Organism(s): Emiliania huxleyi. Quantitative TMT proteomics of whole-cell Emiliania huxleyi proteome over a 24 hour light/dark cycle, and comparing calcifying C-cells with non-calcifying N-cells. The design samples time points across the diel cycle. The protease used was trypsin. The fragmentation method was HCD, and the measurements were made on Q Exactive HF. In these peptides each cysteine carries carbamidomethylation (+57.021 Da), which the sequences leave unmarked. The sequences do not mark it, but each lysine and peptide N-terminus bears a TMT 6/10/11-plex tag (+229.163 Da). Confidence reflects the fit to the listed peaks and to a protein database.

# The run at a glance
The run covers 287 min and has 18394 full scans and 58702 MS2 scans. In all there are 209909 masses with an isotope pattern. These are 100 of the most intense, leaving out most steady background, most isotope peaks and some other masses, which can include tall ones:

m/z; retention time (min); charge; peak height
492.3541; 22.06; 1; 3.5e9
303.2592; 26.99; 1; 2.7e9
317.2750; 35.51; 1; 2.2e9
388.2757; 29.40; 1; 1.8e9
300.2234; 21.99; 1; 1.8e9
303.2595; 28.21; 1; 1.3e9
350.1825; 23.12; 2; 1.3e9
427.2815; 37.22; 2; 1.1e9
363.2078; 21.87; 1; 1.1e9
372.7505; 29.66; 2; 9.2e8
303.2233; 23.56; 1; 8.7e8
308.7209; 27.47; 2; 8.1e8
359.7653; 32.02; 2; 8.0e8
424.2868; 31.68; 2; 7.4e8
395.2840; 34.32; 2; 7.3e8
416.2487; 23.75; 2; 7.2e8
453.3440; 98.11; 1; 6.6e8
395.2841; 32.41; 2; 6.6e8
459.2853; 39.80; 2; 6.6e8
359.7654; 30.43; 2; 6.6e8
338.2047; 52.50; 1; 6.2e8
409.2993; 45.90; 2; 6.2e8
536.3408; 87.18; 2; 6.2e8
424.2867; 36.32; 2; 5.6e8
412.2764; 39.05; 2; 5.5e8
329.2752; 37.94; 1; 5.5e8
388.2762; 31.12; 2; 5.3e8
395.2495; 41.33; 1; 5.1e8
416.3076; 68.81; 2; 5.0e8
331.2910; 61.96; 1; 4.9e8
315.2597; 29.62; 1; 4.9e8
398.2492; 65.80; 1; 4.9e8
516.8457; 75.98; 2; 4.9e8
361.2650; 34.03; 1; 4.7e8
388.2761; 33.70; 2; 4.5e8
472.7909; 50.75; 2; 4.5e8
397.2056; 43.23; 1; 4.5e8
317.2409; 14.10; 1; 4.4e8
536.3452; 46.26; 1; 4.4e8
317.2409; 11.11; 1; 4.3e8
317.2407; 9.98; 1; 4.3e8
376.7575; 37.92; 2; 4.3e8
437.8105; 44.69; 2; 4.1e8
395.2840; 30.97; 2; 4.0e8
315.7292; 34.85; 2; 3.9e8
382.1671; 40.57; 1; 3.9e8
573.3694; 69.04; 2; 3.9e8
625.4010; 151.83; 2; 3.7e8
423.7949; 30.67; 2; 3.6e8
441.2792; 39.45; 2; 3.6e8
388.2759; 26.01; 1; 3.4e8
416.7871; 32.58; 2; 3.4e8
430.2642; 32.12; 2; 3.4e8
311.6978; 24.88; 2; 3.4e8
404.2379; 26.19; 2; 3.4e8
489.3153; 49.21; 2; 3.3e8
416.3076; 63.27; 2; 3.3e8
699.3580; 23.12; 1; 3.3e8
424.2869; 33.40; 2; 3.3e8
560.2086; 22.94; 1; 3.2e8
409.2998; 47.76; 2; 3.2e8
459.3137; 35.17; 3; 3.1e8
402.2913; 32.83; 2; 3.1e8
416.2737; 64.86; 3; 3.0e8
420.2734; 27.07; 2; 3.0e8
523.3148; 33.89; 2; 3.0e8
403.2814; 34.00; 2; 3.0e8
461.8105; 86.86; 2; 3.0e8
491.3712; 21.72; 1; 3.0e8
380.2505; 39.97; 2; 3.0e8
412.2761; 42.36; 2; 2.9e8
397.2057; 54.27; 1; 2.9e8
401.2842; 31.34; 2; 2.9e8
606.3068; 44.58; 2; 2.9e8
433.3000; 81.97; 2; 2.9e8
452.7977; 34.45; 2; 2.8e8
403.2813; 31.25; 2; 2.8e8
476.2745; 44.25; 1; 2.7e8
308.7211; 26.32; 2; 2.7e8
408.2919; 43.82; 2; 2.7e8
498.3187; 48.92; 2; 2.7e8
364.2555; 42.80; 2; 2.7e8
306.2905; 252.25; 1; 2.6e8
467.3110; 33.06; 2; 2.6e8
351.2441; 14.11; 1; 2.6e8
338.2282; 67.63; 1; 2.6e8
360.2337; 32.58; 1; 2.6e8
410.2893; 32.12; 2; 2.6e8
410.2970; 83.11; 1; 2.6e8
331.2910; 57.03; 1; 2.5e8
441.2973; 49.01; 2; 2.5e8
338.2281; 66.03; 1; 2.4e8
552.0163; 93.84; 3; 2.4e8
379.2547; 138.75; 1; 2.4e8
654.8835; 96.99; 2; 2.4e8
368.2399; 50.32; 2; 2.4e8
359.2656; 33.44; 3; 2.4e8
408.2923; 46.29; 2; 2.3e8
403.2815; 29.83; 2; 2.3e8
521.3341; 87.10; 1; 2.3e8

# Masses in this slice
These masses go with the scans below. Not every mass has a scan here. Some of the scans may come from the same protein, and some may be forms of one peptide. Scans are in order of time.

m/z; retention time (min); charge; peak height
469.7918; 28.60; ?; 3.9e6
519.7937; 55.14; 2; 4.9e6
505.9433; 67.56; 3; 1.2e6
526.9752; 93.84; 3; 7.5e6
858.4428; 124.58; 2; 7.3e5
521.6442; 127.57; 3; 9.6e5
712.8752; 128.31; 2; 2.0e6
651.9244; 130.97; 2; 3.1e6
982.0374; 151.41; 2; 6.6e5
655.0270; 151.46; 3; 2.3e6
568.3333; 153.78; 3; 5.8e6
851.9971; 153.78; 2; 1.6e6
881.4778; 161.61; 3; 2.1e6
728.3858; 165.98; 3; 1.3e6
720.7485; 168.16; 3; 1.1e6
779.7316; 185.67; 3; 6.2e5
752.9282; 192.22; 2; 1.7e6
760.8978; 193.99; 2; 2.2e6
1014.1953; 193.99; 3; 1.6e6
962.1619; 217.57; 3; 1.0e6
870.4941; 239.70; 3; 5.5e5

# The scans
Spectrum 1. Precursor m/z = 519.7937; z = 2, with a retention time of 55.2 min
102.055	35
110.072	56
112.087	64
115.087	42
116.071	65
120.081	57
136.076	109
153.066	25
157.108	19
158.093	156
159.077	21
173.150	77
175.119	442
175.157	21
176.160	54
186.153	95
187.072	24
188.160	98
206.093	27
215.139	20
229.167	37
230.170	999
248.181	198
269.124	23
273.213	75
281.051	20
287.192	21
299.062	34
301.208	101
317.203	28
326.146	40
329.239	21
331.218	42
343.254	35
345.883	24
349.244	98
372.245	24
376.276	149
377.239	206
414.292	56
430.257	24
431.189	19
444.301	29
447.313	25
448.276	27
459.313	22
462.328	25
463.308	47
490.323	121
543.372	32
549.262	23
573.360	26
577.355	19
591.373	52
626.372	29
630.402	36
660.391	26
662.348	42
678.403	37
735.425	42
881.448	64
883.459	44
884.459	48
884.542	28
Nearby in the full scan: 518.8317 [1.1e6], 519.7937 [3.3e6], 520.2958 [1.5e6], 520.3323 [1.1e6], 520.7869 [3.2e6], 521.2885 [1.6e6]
Proposed sequence: FLTSGER, 99%
From: TPM domain-containing protein (EHUX00137_LOCUS5649, A0A6V2MF47)
Ion assignments: 175.119 = y1 | 549.262 = y5 | 662.348 = y6 | 377.239 = b1 | 490.323 = b2 | 591.373 = b3 | 678.403 = b4 | 735.425 = b5 | 157.108 = y1-H2O | 158.093 = y1-NH3 | 431.189 = y4-NH3 | 573.360 = b3-H2O | 660.391 = b4-H2O | 349.244 = a1 | 462.328 = a2 | 102.055 = immonium E | 112.087 = immonium R-NH3 | 120.081 = immonium F | 230.170 = tag ion

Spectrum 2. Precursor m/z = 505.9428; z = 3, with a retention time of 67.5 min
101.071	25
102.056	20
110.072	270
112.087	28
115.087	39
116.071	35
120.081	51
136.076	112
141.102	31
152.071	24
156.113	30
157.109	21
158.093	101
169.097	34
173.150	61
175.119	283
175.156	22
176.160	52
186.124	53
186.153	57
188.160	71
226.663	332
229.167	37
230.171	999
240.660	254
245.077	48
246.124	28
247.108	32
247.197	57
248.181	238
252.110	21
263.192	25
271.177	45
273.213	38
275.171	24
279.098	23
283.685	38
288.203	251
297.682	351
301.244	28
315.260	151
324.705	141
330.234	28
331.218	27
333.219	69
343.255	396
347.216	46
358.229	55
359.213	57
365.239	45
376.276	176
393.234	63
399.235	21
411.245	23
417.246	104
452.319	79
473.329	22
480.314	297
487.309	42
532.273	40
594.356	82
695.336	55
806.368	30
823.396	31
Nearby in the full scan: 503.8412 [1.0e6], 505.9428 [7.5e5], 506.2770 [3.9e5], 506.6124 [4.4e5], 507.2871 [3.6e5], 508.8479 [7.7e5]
Proposed sequence: LHNVQYDELR, 99%
From: Methionine aminopeptidase 2 (EMIHUDRAFT_427101, R1ENN9)
Ion assignments: 175.119 = y1 | 288.203 = y2 | 417.246 = y3 | 532.273 = y4 | 695.336 = y5 | 823.396 = y6 | 343.255 = b1 | 480.314 = b2 | 240.660 = b2^2 | 594.356 = b3 | 297.682 = b3^2 | 347.216 = b4^2 | 411.245 = b5^2 | 157.109 = y1-H2O | 158.093 = y1-NH3 | 271.177 = y2-NH3 | 399.235 = y3-H2O | 806.368 = y6-NH3 | 315.260 = a1 | 452.319 = a2 | 245.077 = int. DE | 252.110 = int. HN | 279.098 = int. YD | 101.071 = immonium Q | 102.056 = immonium E | 110.072 = immonium H | 112.087 = immonium R-NH3 | 136.076 = immonium Y | 230.171 = tag ion

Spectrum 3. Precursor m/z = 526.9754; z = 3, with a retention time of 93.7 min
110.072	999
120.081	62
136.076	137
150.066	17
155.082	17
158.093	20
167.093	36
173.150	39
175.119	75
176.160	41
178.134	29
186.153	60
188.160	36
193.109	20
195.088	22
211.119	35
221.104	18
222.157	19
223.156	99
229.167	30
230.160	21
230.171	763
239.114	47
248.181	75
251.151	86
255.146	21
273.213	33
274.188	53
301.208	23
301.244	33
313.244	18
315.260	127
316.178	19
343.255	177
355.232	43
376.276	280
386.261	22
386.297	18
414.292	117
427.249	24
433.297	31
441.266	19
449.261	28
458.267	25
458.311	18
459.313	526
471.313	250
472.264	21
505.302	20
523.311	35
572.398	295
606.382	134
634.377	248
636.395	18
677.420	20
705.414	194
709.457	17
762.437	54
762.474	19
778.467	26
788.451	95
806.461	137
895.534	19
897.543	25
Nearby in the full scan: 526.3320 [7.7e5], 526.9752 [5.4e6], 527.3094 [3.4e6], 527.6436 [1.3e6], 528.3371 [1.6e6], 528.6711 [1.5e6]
Proposed sequence: IAGYATHLM(ox)K, 99%
From: 40S ribosomal protein S17 (EMIHUDRAFT_444406, R1CGA1)
Ion assignments: 376.276 = y1 | 523.311 = y2 | 636.395 = y3 | 343.255 = b1 | 414.292 = b2 | 471.313 = b3 | 634.377 = b4 | 705.414 = b5 | 806.461 = b6 | 472.264 = b7^2 | 459.313 = y2-CH4SO | 505.302 = y2-H2O | 572.398 = y3-CH4SO | 709.457 = y4-CH4SO | 788.451 = b6-H2O | 315.260 = a1 | 386.297 = a2 | 606.382 = a4 | 677.420 = a5 | 778.467 = a6 | 211.119 = int. TH-CO | 221.104 = int. TH-H2O | 223.156 = int. HL-CO | 239.114 = int. TH | 251.151 = int. HL | 110.072 = immonium H | 136.076 = immonium Y | 230.171 = tag ion

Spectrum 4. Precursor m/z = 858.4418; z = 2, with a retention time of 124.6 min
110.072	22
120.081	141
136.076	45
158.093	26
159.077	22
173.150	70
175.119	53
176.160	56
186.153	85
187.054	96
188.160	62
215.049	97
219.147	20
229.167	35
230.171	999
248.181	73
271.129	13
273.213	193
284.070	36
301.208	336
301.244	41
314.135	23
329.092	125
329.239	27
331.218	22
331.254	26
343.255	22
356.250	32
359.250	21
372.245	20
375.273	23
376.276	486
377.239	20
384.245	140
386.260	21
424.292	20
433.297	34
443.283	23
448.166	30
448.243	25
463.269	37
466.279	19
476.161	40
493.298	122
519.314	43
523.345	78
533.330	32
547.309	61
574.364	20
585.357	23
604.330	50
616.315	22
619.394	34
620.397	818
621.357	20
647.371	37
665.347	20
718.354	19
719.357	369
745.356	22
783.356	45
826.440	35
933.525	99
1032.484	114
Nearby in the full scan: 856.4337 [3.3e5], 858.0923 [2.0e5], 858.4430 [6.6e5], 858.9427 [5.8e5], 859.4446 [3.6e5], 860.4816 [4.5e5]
Proposed sequence: AM(ox)YGDPTDPFK, 55%
From: TPM domain-containing protein (EHUX00137_LOCUS5649, A0A6V2MF47), if the peptide is right
Ion assignments: 376.276 = y1 | 523.345 = y2 | 620.397 = y3 | 933.525 = y6 | 301.208 = b1 | 448.243 = b2 | 783.356 = b5 | 359.250 = y1-NH3 | 384.245 = b2-CH4SO | 547.309 = b3-CH4SO | 604.330 = b4-CH4SO | 719.357 = b5-CH4SO | 1032.484 = b8-CH4SO | 273.213 = a1 | 826.440 = parent-CH4SO^2 | 314.135 = int. DPT | 120.081 = immonium F | 136.076 = immonium Y | 230.171 = tag ion

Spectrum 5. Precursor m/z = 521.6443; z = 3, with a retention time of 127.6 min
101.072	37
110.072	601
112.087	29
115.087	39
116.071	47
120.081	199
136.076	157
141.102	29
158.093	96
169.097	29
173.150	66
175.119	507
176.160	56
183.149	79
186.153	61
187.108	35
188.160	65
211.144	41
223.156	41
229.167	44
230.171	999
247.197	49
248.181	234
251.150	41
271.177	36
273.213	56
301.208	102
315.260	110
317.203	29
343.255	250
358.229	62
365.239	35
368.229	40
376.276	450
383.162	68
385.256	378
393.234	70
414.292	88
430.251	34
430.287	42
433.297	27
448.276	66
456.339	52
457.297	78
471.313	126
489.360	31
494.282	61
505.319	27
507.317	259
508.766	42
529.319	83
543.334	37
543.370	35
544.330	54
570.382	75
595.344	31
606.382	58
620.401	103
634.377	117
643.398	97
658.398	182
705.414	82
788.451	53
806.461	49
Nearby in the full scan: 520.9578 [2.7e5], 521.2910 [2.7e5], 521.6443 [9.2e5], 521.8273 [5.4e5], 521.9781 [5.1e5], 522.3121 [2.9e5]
Compared with scan 3, this peptide measures about 15.99 Da lighter. Recurring here: that scan's b1, b2, b3, b4, b5, b6 and y1. Shifted by that mass: that scan's y2 to 507.317, y3 to 620.401.
Proposed sequence: IAGYATHLMK, 99%
From: 40S ribosomal protein S17 (EMIHUDRAFT_444406, R1CGA1)
Ion assignments: 376.276 = y1 | 507.317 = y2 | 620.401 = y3 | 343.255 = b1 | 414.292 = b2 | 471.313 = b3 | 634.377 = b4 | 705.414 = b5 | 806.461 = b6 | 788.451 = b6-H2O | 315.260 = a1 | 606.382 = a4 | 110.072 = immonium H | 136.076 = immonium Y | 230.171 = tag ion

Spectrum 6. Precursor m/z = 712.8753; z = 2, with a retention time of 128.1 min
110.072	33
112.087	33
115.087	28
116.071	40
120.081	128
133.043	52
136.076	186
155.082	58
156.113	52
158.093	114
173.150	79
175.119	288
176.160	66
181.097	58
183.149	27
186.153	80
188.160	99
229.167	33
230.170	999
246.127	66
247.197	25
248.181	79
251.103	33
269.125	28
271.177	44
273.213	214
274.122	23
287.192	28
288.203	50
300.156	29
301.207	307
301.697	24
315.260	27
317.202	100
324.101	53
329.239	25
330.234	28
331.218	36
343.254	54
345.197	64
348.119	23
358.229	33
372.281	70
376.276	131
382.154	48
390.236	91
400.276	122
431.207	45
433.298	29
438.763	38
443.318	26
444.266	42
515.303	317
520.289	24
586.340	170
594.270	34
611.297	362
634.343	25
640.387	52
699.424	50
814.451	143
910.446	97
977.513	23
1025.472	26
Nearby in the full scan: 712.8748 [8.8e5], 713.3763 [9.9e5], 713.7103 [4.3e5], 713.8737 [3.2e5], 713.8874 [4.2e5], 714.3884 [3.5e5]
Proposed sequence: AVDAIDYCLR, 99%
From: TPM domain-containing protein (EHUX00137_LOCUS5649, A0A6V2MF47)
Ion assignments: 175.119 = y1 | 288.203 = y2 | 611.297 = y4 | 910.446 = y7 | 1025.472 = y8 | 301.207 = b1 | 400.276 = b2 | 515.303 = b3 | 586.340 = b4 | 699.424 = b5 | 814.451 = b6 | 977.513 = b7 | 158.093 = y1-NH3 | 271.177 = y2-NH3 | 431.207 = y3-NH3 | 594.270 = y4-NH3 | 273.213 = a1 | 372.281 = a2 | 246.127 = int. CL-CO | 274.122 = int. CL | 300.156 = int. DAI | 324.101 = int. YC | 112.087 = immonium R-NH3 | 133.043 = immonium C(cam) | 136.076 = immonium Y | 230.170 = tag ion

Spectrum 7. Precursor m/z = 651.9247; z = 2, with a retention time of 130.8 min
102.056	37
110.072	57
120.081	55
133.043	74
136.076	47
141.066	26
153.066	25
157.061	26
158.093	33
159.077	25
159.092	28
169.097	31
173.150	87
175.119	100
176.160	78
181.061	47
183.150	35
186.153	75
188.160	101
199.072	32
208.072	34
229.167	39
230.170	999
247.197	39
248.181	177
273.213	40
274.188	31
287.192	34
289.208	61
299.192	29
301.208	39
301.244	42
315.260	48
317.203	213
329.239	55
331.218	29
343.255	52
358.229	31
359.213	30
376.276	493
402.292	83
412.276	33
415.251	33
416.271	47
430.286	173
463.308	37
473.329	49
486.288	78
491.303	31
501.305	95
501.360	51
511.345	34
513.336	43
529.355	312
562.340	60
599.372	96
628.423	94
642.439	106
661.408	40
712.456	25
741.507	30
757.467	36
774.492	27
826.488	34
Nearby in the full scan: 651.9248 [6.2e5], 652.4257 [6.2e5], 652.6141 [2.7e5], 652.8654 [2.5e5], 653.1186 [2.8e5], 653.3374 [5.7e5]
Proposed sequence: SIVLVADK, 99%
From: TPM domain-containing protein (EHUX00137_LOCUS5649, A0A6V2MF47)
Ion assignments: 376.276 = y1 | 491.303 = y2 | 562.340 = y3 | 661.408 = y4 | 774.492 = y5 | 317.203 = b1 | 430.286 = b2 | 529.355 = b3 | 642.439 = b4 | 741.507 = b5 | 757.467 = y5-NH3 | 412.276 = b2-H2O | 511.345 = b3-H2O | 289.208 = a1 | 402.292 = a2 | 501.360 = a3 | 230.170 = tag ion

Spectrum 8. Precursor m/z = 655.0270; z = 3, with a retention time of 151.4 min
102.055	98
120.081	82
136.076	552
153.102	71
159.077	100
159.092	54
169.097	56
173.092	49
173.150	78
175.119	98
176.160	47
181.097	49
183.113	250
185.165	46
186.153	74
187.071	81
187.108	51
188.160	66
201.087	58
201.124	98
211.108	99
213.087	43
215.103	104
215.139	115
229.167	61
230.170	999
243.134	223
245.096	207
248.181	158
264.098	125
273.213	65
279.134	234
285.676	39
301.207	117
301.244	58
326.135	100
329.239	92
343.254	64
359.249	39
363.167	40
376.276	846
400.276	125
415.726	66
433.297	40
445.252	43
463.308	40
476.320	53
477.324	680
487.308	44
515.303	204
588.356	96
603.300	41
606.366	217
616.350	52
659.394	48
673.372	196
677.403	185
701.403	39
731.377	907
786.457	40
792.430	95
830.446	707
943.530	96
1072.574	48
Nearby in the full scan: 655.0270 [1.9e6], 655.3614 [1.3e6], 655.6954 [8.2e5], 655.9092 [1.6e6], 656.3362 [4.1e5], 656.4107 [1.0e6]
Proposed sequence: AVDTDVIEVDAETK, 99%
From: 40S ribosomal protein S17 (EMIHUDRAFT_444406, R1CGA1)
Ion assignments: 376.276 = y1 | 477.324 = y2 | 606.366 = y3 | 677.403 = y4 | 792.430 = y5 | 301.207 = b1 | 400.276 = b2 | 515.303 = b3 | 616.350 = b4 | 731.377 = b5 | 830.446 = b6 | 943.530 = b7 | 1072.574 = b8 | 359.249 = y1-NH3 | 588.356 = y3-H2O | 659.394 = y4-H2O | 273.213 = a1 | 487.308 = a3 | 159.077 = int. DA-CO | 173.092 = int. AE-CO | 187.071 = int. DA | 187.108 = int. VD-CO | 201.087 = int. AE | 215.103 = int. VD | 215.139 = int. IE-CO | 243.134 = int. IE | 102.055 = immonium E | 230.170 = tag ion

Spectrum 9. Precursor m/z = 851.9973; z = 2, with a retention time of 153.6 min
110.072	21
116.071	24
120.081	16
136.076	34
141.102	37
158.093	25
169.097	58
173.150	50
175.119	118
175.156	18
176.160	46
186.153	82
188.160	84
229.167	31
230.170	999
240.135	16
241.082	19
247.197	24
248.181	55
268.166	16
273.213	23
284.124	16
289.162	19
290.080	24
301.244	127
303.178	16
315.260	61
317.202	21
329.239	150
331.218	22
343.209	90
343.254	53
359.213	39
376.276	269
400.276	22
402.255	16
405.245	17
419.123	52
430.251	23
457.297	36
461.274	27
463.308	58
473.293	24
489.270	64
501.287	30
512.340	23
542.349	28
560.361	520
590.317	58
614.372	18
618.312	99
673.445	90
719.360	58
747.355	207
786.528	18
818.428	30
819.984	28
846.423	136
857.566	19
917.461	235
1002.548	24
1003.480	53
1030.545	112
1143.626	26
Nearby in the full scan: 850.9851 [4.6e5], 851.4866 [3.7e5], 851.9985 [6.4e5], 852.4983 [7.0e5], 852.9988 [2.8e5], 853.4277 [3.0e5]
Proposed sequence: VCEEVAIIPSK, 99%
From: 40S ribosomal protein S17 (EMIHUDRAFT_444406, R1CGA1)
Ion assignments: 376.276 = y1 | 463.308 = y2 | 560.361 = y3 | 673.445 = y4 | 786.528 = y5 | 857.566 = y6 | 329.239 = b1 | 489.270 = b2 | 618.312 = b3 | 747.355 = b4 | 846.423 = b5 | 917.461 = b6 | 1030.545 = b7 | 1143.626 = b8 | 542.349 = y3-H2O | 301.244 = a1 | 461.274 = a2 | 590.317 = a3 | 719.360 = a4 | 818.428 = a5 | 1002.548 = a7 | 290.080 = int. CE | 419.123 = int. CEE | 230.170 = tag ion

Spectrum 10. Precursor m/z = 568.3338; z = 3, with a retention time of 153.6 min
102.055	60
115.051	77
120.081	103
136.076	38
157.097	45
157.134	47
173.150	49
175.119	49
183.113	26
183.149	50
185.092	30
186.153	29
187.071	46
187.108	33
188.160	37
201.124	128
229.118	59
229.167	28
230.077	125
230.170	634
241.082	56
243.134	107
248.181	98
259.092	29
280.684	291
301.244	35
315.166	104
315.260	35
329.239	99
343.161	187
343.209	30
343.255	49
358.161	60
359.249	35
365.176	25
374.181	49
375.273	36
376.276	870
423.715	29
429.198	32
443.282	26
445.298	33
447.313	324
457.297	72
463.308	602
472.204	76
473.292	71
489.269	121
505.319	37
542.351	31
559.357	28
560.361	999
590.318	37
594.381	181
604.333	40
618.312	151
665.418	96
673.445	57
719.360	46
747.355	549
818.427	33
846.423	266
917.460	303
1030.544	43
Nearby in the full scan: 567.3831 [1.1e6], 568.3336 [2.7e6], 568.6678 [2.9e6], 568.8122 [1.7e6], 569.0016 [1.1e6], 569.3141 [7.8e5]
Same neutral mass as scan 9, at another charge and at about the same time. Recurring here: scan 9's b4, b5, b6, b7, y1, y2, y3 and y4.
Proposed sequence: VCEEVAIIPSK, 99%
From: 40S ribosomal protein S17 (EMIHUDRAFT_444406, R1CGA1)
Ion assignments: 376.276 = y1 | 463.308 = y2 | 560.361 = y3 | 280.684 = y3^2 | 673.445 = y4 | 329.239 = b1 | 489.269 = b2 | 618.312 = b3 | 747.355 = b4 | 846.423 = b5 | 917.460 = b6 | 1030.544 = b7 | 359.249 = y1-NH3 | 445.298 = y2-H2O | 542.351 = y3-H2O | 301.244 = a1 | 590.318 = a3 | 719.360 = a4 | 818.427 = a5 | 157.097 = int. PS-CO | 185.092 = int. PS | 201.124 = int. EV-CO | 229.118 = int. EV | 241.082 = int. EE-H2O | 259.092 = int. EE | 358.161 = int. EEV | 429.198 = int. EEVA | 102.055 = immonium E | 230.170 = tag ion

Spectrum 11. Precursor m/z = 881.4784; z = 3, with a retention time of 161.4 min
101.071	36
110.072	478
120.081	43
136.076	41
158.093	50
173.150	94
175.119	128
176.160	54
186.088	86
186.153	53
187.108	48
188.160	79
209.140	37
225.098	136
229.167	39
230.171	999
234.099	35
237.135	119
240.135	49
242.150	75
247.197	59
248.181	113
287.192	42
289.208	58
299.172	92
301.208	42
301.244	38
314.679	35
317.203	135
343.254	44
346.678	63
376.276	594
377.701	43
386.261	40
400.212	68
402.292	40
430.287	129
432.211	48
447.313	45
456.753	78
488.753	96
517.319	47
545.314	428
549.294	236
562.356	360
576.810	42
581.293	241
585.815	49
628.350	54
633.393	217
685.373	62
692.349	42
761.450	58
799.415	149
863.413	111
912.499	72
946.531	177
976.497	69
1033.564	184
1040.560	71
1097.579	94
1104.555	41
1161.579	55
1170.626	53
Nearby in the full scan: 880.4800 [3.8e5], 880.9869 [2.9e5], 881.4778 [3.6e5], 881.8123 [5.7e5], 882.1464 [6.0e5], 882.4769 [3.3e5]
Proposed sequence: SLDM(ox)GNLQGIVVHSGQQAWK, 99%
From: 40S ribosomal protein S17 (EMIHUDRAFT_444406, R1CGA1)
Ion assignments: 376.276 = y1 | 562.356 = y2 | 633.393 = y3 | 761.450 = y4 | 946.531 = y6 | 1033.564 = y7 | 1170.626 = y8 | 585.815 = y8^2 | 317.203 = b1 | 430.287 = b2 | 545.314 = b3 | 692.349 = b4 | 863.413 = b6 | 976.497 = b7 | 1104.555 = b8 | 1161.579 = b9 | 576.810 = y8-H2O^2 | 1040.560 = y17-H2O^2 | 628.350 = b4-CH4SO | 685.373 = b5-CH4SO | 799.415 = b6-CH4SO | 912.499 = b7-CH4SO | 1097.579 = b9-CH4SO | 289.208 = a1 | 402.292 = a2 | 517.319 = a3 | 158.093 = int. QG-CO | 186.088 = int. QG | 209.140 = int. VH-CO | 225.098 = int. HS | 237.135 = int. VH | 242.150 = int. LQ | 299.172 = int. LQG | 101.071 = immonium Q | 110.072 = immonium H | 230.171 = tag ion

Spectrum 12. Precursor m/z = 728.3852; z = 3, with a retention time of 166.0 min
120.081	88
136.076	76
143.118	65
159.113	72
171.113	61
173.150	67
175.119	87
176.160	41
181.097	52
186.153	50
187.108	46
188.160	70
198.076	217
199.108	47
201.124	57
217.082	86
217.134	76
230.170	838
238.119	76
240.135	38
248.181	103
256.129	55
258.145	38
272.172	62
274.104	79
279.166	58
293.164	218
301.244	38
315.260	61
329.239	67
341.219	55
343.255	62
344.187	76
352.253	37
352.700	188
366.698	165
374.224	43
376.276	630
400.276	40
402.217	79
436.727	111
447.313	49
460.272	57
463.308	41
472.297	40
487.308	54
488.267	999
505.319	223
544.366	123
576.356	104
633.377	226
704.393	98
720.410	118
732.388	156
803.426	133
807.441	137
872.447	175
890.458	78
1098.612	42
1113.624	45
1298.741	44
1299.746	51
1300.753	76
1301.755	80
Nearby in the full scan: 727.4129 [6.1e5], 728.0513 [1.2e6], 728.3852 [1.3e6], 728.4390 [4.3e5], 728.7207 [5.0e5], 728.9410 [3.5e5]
Proposed sequence: GSNPFASVTDGISSGAEK with an M+1 precursor, 99%
From: TPM domain-containing protein (EHUX00137_LOCUS5649, A0A6V2MF47)
Ion assignments: 376.276 = y1 | 505.319 = y2 | 576.356 = y3 | 633.377 = y4 | 720.410 = y5 | 807.441 = y6 | 374.224 = b2 | 488.267 = b3 | 732.388 = b5 | 803.426 = b6 | 890.458 = b7 | 487.308 = y2-H2O | 872.447 = b7-H2O | 460.272 = a3 | 704.393 = a5 | 143.118 = int. GI-CO | 159.113 = int. SV-CO | 171.113 = int. GI | 187.108 = int. SV | 201.124 = int. VT | 217.082 = int. TD | 240.135 = int. ASV-H2O | 258.145 = int. ASV | 274.104 = int. TDG | 120.081 = immonium F | 230.170 = tag ion

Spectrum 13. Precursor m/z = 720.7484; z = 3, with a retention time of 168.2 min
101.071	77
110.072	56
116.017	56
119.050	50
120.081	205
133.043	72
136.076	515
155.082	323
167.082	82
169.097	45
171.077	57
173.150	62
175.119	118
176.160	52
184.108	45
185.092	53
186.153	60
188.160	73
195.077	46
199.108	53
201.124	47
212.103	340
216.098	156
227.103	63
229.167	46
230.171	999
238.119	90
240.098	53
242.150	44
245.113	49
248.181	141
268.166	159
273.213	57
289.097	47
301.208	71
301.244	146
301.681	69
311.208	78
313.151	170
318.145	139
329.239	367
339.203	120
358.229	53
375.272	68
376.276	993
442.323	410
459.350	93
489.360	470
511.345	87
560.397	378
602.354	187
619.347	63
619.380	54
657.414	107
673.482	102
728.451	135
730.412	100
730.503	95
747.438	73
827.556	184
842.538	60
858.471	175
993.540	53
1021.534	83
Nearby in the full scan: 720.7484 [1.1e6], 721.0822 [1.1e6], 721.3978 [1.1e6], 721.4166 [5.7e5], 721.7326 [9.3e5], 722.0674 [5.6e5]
Proposed sequence: VLCQQYPNTPGLAIK, 99%
From: TPM domain-containing protein (EHUX00137_LOCUS5649, A0A6V2MF47)
Ion assignments: 376.276 = y1 | 489.360 = y2 | 560.397 = y3 | 673.482 = y4 | 730.503 = y5 | 827.556 = y6 | 329.239 = b1 | 442.323 = b2 | 602.354 = b3 | 730.412 = b4 | 858.471 = b5 | 1021.534 = b6 | 301.244 = a1 | 993.540 = a6 | 155.082 = int. PG | 184.108 = int. PN-CO | 199.108 = int. TP | 212.103 = int. PN | 216.098 = int. NT | 242.150 = int. GLA | 268.166 = int. PGL | 289.097 = int. CQ | 313.151 = int. PNT | 339.203 = int. PGLA | 101.071 = immonium Q | 133.043 = immonium C(cam) | 136.076 = immonium Y | 230.171 = tag ion

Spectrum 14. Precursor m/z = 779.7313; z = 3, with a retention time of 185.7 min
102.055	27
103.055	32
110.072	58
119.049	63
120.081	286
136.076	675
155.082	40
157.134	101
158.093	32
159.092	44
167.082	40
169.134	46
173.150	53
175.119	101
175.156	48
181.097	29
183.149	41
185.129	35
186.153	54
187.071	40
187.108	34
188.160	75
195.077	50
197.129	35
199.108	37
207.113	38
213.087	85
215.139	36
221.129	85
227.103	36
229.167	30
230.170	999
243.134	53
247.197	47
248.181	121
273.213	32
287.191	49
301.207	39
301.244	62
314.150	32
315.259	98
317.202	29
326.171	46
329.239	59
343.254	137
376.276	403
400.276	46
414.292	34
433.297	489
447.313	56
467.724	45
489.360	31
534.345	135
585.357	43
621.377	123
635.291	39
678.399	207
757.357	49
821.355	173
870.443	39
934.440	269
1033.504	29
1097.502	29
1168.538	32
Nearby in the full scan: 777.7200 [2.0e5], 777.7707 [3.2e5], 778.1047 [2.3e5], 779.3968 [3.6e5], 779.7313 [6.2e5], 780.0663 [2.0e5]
Proposed sequence: M(ox)EEGELYAIETFGSTGK with an M+1 precursor, 99%
From: Methionine aminopeptidase 2 (EMIHUDRAFT_427101, R1ENN9)
Ion assignments: 376.276 = y1 | 433.297 = y2 | 534.345 = y3 | 621.377 = y4 | 678.399 = y5 | 635.291 = b3 | 821.355 = b5 | 934.440 = b6 | 1097.502 = b7 | 1168.538 = b8 | 757.357 = b5-CH4SO | 870.443 = b6-CH4SO | 1033.504 = b7-CH4SO | 157.134 = int. AI-CO | 185.129 = int. AI | 187.071 = int. EG | 215.139 = int. EL-CO | 243.134 = int. EL | 102.055 = immonium E | 120.081 = immonium F | 136.076 = immonium Y | 230.170 = tag ion

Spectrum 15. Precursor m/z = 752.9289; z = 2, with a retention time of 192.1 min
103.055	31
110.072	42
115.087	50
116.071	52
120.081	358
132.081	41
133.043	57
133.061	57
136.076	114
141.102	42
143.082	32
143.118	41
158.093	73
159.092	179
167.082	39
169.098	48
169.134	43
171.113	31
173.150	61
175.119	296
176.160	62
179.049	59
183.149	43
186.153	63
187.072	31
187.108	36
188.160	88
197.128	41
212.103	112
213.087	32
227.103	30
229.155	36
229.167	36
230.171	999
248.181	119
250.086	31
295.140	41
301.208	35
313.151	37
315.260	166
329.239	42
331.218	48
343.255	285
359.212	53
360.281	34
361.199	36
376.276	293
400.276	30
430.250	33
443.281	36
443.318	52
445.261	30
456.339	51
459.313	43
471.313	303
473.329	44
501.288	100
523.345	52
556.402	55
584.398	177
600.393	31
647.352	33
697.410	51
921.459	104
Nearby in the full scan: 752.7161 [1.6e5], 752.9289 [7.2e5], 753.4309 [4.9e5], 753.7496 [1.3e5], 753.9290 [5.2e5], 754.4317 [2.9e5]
Proposed sequence: unassigned

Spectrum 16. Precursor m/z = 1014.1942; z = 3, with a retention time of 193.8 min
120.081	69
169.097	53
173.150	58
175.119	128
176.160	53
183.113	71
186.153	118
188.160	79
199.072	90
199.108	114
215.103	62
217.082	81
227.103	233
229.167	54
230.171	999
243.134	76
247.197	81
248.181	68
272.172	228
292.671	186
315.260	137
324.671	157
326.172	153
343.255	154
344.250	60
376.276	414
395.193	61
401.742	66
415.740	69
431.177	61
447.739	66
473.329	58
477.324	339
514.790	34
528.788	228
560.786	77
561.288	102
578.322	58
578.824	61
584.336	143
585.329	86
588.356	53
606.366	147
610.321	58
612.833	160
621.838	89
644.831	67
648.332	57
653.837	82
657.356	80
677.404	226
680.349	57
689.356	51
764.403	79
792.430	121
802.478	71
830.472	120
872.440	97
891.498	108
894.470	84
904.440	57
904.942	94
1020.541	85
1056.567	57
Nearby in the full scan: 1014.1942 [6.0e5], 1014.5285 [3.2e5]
Proposed sequence: RM(ox)DFVPEVSAVDTDVIEVDAETK with an M+1 precursor, 99%
From: 40S ribosomal protein S17 (EMIHUDRAFT_444406, R1CGA1)
Ion assignments: 376.276 = y1 | 477.324 = y2 | 606.366 = y3 | 677.404 = y4 | 792.430 = y5 | 891.498 = y6 | 1020.541 = y7 | 648.332 = b3 | 324.671 = b3^2 | 894.470 = b5 | 447.739 = b5^2 | 560.786 = b7^2 | 610.321 = b8^2 | 653.837 = b9^2 | 689.356 = b10^2 | 904.440 = b14^2 | 588.356 = y3-H2O | 584.336 = b3-CH4SO | 830.472 = b5-CH4SO | 1056.567 = b7-CH4SO | 644.831 = b9-H2O^2 | 680.349 = b10-H2O^2 | 326.172 = int. VPE | 431.177 = int. VDTD | 120.081 = immonium F | 230.171 = tag ion | 561.288 = b7^2+i | 904.942 = b14^2+i

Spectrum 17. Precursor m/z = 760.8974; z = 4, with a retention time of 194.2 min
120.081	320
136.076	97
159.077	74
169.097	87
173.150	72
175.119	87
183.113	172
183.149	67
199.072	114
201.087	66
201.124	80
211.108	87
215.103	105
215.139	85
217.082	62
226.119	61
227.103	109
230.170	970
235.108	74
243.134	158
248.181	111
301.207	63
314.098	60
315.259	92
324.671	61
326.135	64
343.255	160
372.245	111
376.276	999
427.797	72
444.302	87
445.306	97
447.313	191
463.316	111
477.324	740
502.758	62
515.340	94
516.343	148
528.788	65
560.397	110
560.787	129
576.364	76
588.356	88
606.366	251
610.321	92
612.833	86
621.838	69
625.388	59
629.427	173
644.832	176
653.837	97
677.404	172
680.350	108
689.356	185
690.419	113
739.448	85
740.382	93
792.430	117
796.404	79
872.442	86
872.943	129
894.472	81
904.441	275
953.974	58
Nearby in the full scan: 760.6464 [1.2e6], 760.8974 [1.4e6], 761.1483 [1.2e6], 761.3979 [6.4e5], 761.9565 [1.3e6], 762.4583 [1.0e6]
Proposed sequence: RM(ox)DFVPEVSAVDTDVIEVDAETK with an M+1 precursor, 99%
From: 40S ribosomal protein S17 (EMIHUDRAFT_444406, R1CGA1)
Ion assignments: 376.276 = y1 | 477.324 = y2 | 606.366 = y3 | 677.404 = y4 | 792.430 = y5 | 324.671 = b3^2 | 894.472 = b5 | 560.787 = b7^2 | 610.321 = b8^2 | 653.837 = b9^2 | 689.356 = b10^2 | 796.404 = b12^2 | 904.441 = b14^2 | 953.974 = b15^2 | 588.356 = y3-H2O | 644.832 = b9-H2O^2 | 680.350 = b10-H2O^2 | 159.077 = int. SA | 199.072 = int. DT-H2O | 201.087 = int. AE | 215.103 = int. VD | 215.139 = int. IE-CO | 217.082 = int. DT | 227.103 = int. PE | 243.134 = int. IE | 120.081 = immonium F | 230.170 = tag ion

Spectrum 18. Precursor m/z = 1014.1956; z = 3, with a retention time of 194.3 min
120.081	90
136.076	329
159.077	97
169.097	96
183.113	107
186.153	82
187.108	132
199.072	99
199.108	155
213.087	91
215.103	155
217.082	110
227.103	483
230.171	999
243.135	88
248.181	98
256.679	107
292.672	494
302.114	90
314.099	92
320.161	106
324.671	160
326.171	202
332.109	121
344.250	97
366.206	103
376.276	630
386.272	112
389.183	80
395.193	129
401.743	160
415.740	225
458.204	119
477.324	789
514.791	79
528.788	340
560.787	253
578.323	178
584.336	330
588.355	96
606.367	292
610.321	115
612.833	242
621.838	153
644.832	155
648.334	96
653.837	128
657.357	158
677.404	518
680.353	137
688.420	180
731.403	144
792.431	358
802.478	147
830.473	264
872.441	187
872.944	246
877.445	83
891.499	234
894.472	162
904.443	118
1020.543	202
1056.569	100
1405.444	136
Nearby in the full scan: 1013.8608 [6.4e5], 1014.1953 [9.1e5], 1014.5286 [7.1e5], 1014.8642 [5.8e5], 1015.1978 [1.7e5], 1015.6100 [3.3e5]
Proposed sequence: RM(ox)DFVPEVSAVDTDVIEVDAETK with an M+1 precursor, 99%
From: 40S ribosomal protein S17 (EMIHUDRAFT_444406, R1CGA1)
Ion assignments: 376.276 = y1 | 477.324 = y2 | 606.367 = y3 | 677.404 = y4 | 792.431 = y5 | 891.499 = y6 | 1020.543 = y7 | 386.272 = b1 | 648.334 = b3 | 324.671 = b3^2 | 894.472 = b5 | 560.787 = b7^2 | 610.321 = b8^2 | 653.837 = b9^2 | 904.443 = b14^2 | 588.355 = y3-H2O | 584.336 = b3-CH4SO | 731.403 = b4-CH4SO | 830.473 = b5-CH4SO | 877.445 = b5-NH3 | 1056.569 = b7-CH4SO | 644.832 = b9-H2O^2 | 680.353 = b10-H2O^2 | 314.099 = int. DTD-H2O | 326.171 = int. VPE | 332.109 = int. DTD | 120.081 = immonium F | 230.171 = tag ion

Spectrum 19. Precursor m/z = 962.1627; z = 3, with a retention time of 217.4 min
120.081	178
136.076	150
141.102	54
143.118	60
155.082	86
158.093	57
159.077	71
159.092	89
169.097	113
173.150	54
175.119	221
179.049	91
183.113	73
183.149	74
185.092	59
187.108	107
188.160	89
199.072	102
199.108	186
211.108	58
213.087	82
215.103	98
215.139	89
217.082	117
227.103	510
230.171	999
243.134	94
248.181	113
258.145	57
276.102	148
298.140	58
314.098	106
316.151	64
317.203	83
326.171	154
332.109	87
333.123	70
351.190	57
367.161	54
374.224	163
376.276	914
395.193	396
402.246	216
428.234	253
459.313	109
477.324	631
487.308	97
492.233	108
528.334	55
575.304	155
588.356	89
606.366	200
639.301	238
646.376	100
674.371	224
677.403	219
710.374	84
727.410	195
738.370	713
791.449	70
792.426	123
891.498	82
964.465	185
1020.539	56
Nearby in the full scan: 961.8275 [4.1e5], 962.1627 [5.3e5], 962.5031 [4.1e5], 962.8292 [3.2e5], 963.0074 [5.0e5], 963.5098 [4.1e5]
Proposed sequence: M(ox)DFVPEVSAVDTDVIEVDAETK with an M+1 precursor, 99%
From: 40S ribosomal protein S17 (EMIHUDRAFT_444406, R1CGA1)
Ion assignments: 376.276 = y1 | 477.324 = y2 | 606.366 = y3 | 677.403 = y4 | 792.426 = y5 | 891.498 = y6 | 1020.539 = y7 | 492.233 = b2 | 639.301 = b3 | 738.370 = b4 | 964.465 = b6 | 459.313 = y2-H2O | 588.356 = y3-H2O | 428.234 = b2-CH4SO | 575.304 = b3-CH4SO | 674.371 = b4-CH4SO | 710.374 = a4 | 258.145 = int. VSA | 298.140 = int. EVS-H2O | 314.098 = int. DTD-H2O | 316.151 = int. EVS | 326.171 = int. VPE | 332.109 = int. DTD | 120.081 = immonium F | 230.171 = tag ion

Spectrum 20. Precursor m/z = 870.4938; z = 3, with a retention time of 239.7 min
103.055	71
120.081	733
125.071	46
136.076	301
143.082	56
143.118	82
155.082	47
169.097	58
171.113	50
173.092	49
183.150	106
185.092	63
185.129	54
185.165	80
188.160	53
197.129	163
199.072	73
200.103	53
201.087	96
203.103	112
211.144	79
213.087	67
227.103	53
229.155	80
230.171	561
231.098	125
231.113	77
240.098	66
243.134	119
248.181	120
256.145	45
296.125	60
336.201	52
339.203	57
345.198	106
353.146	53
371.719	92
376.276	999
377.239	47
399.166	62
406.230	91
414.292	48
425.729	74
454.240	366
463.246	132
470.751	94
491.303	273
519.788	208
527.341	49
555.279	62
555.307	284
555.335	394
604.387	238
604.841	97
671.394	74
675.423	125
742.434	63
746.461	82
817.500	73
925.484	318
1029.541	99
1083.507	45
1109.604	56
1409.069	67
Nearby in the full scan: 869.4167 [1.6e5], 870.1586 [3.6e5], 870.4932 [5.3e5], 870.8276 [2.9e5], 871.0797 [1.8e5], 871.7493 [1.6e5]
Proposed sequence: unidentified

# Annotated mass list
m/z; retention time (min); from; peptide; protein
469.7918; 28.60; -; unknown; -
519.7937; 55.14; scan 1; FLTSGER; TPM domain-containing protein (A0A6V2MF47)
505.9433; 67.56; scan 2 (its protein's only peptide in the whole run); LHNVQYDELR; Methionine aminopeptidase 2 (R1ENN9) (rests on one peptide)
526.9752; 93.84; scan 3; IAGYATHLM(ox)K; 40S ribosomal protein S17 (R1CGA1)
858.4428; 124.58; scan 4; AM(ox)YGDPTDPFK (uncertain); TPM domain-containing protein (A0A6V2MF47), if the peptide is right
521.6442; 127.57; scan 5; IAGYATHLMK; 40S ribosomal protein S17 (R1CGA1)
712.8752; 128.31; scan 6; AVDAIDYCLR; TPM domain-containing protein (A0A6V2MF47)
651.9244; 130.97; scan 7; SIVLVADK; TPM domain-containing protein (A0A6V2MF47)
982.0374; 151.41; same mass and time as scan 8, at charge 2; AVDTDVIEVDAETK; 40S ribosomal protein S17 (R1CGA1)
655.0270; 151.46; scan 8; AVDTDVIEVDAETK; 40S ribosomal protein S17 (R1CGA1)
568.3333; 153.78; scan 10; VCEEVAIIPSK; 40S ribosomal protein S17 (R1CGA1)
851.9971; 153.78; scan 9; VCEEVAIIPSK; 40S ribosomal protein S17 (R1CGA1)
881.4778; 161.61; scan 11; SLDM(ox)GNLQGIVVHSGQQAWK; 40S ribosomal protein S17 (R1CGA1)
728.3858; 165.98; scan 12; GSNPFASVTDGISSGAEK with an M+1 precursor; TPM domain-containing protein (A0A6V2MF47)
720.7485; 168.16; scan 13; VLCQQYPNTPGLAIK; TPM domain-containing protein (A0A6V2MF47)
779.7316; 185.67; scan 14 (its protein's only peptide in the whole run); M(ox)EEGELYAIETFGSTGK with an M+1 precursor; Methionine aminopeptidase 2 (R1ENN9) (rests on one peptide)
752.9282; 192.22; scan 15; unknown; -
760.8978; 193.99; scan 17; RM(ox)DFVPEVSAVDTDVIEVDAETK with an M+1 precursor; 40S ribosomal protein S17 (R1CGA1)
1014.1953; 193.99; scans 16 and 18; RM(ox)DFVPEVSAVDTDVIEVDAETK with an M+1 precursor; 40S ribosomal protein S17 (R1CGA1)
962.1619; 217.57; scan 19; M(ox)DFVPEVSAVDTDVIEVDAETK with an M+1 precursor; 40S ribosomal protein S17 (R1CGA1)
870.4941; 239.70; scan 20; unknown; -

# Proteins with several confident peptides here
- Scans 1, 6, 7, 12 and 13: 5 peptides of TPM domain-containing protein (EHUX00137_LOCUS5649, A0A6V2MF47). These scans cover residues 83-89, 109-123, 132-139, 190-199 and 228-245 of its 249 residues. Scan 4 may belong here too.
- Scans 2 and 14: 2 peptides of Methionine aminopeptidase 2 (EMIHUDRAFT_427101, R1ENN9). These scans cover residues 34-43 and 240-256 of its 363 residues.
- Scans 3, 5, 8, 9, 10, 11, 16, 17, 18 and 19: 6 peptides of 40S ribosomal protein S17 (EMIHUDRAFT_444406, R1CGA1). These scans cover residues 33-43, 49-58, 80-102 and 107-126 of its 132 residues.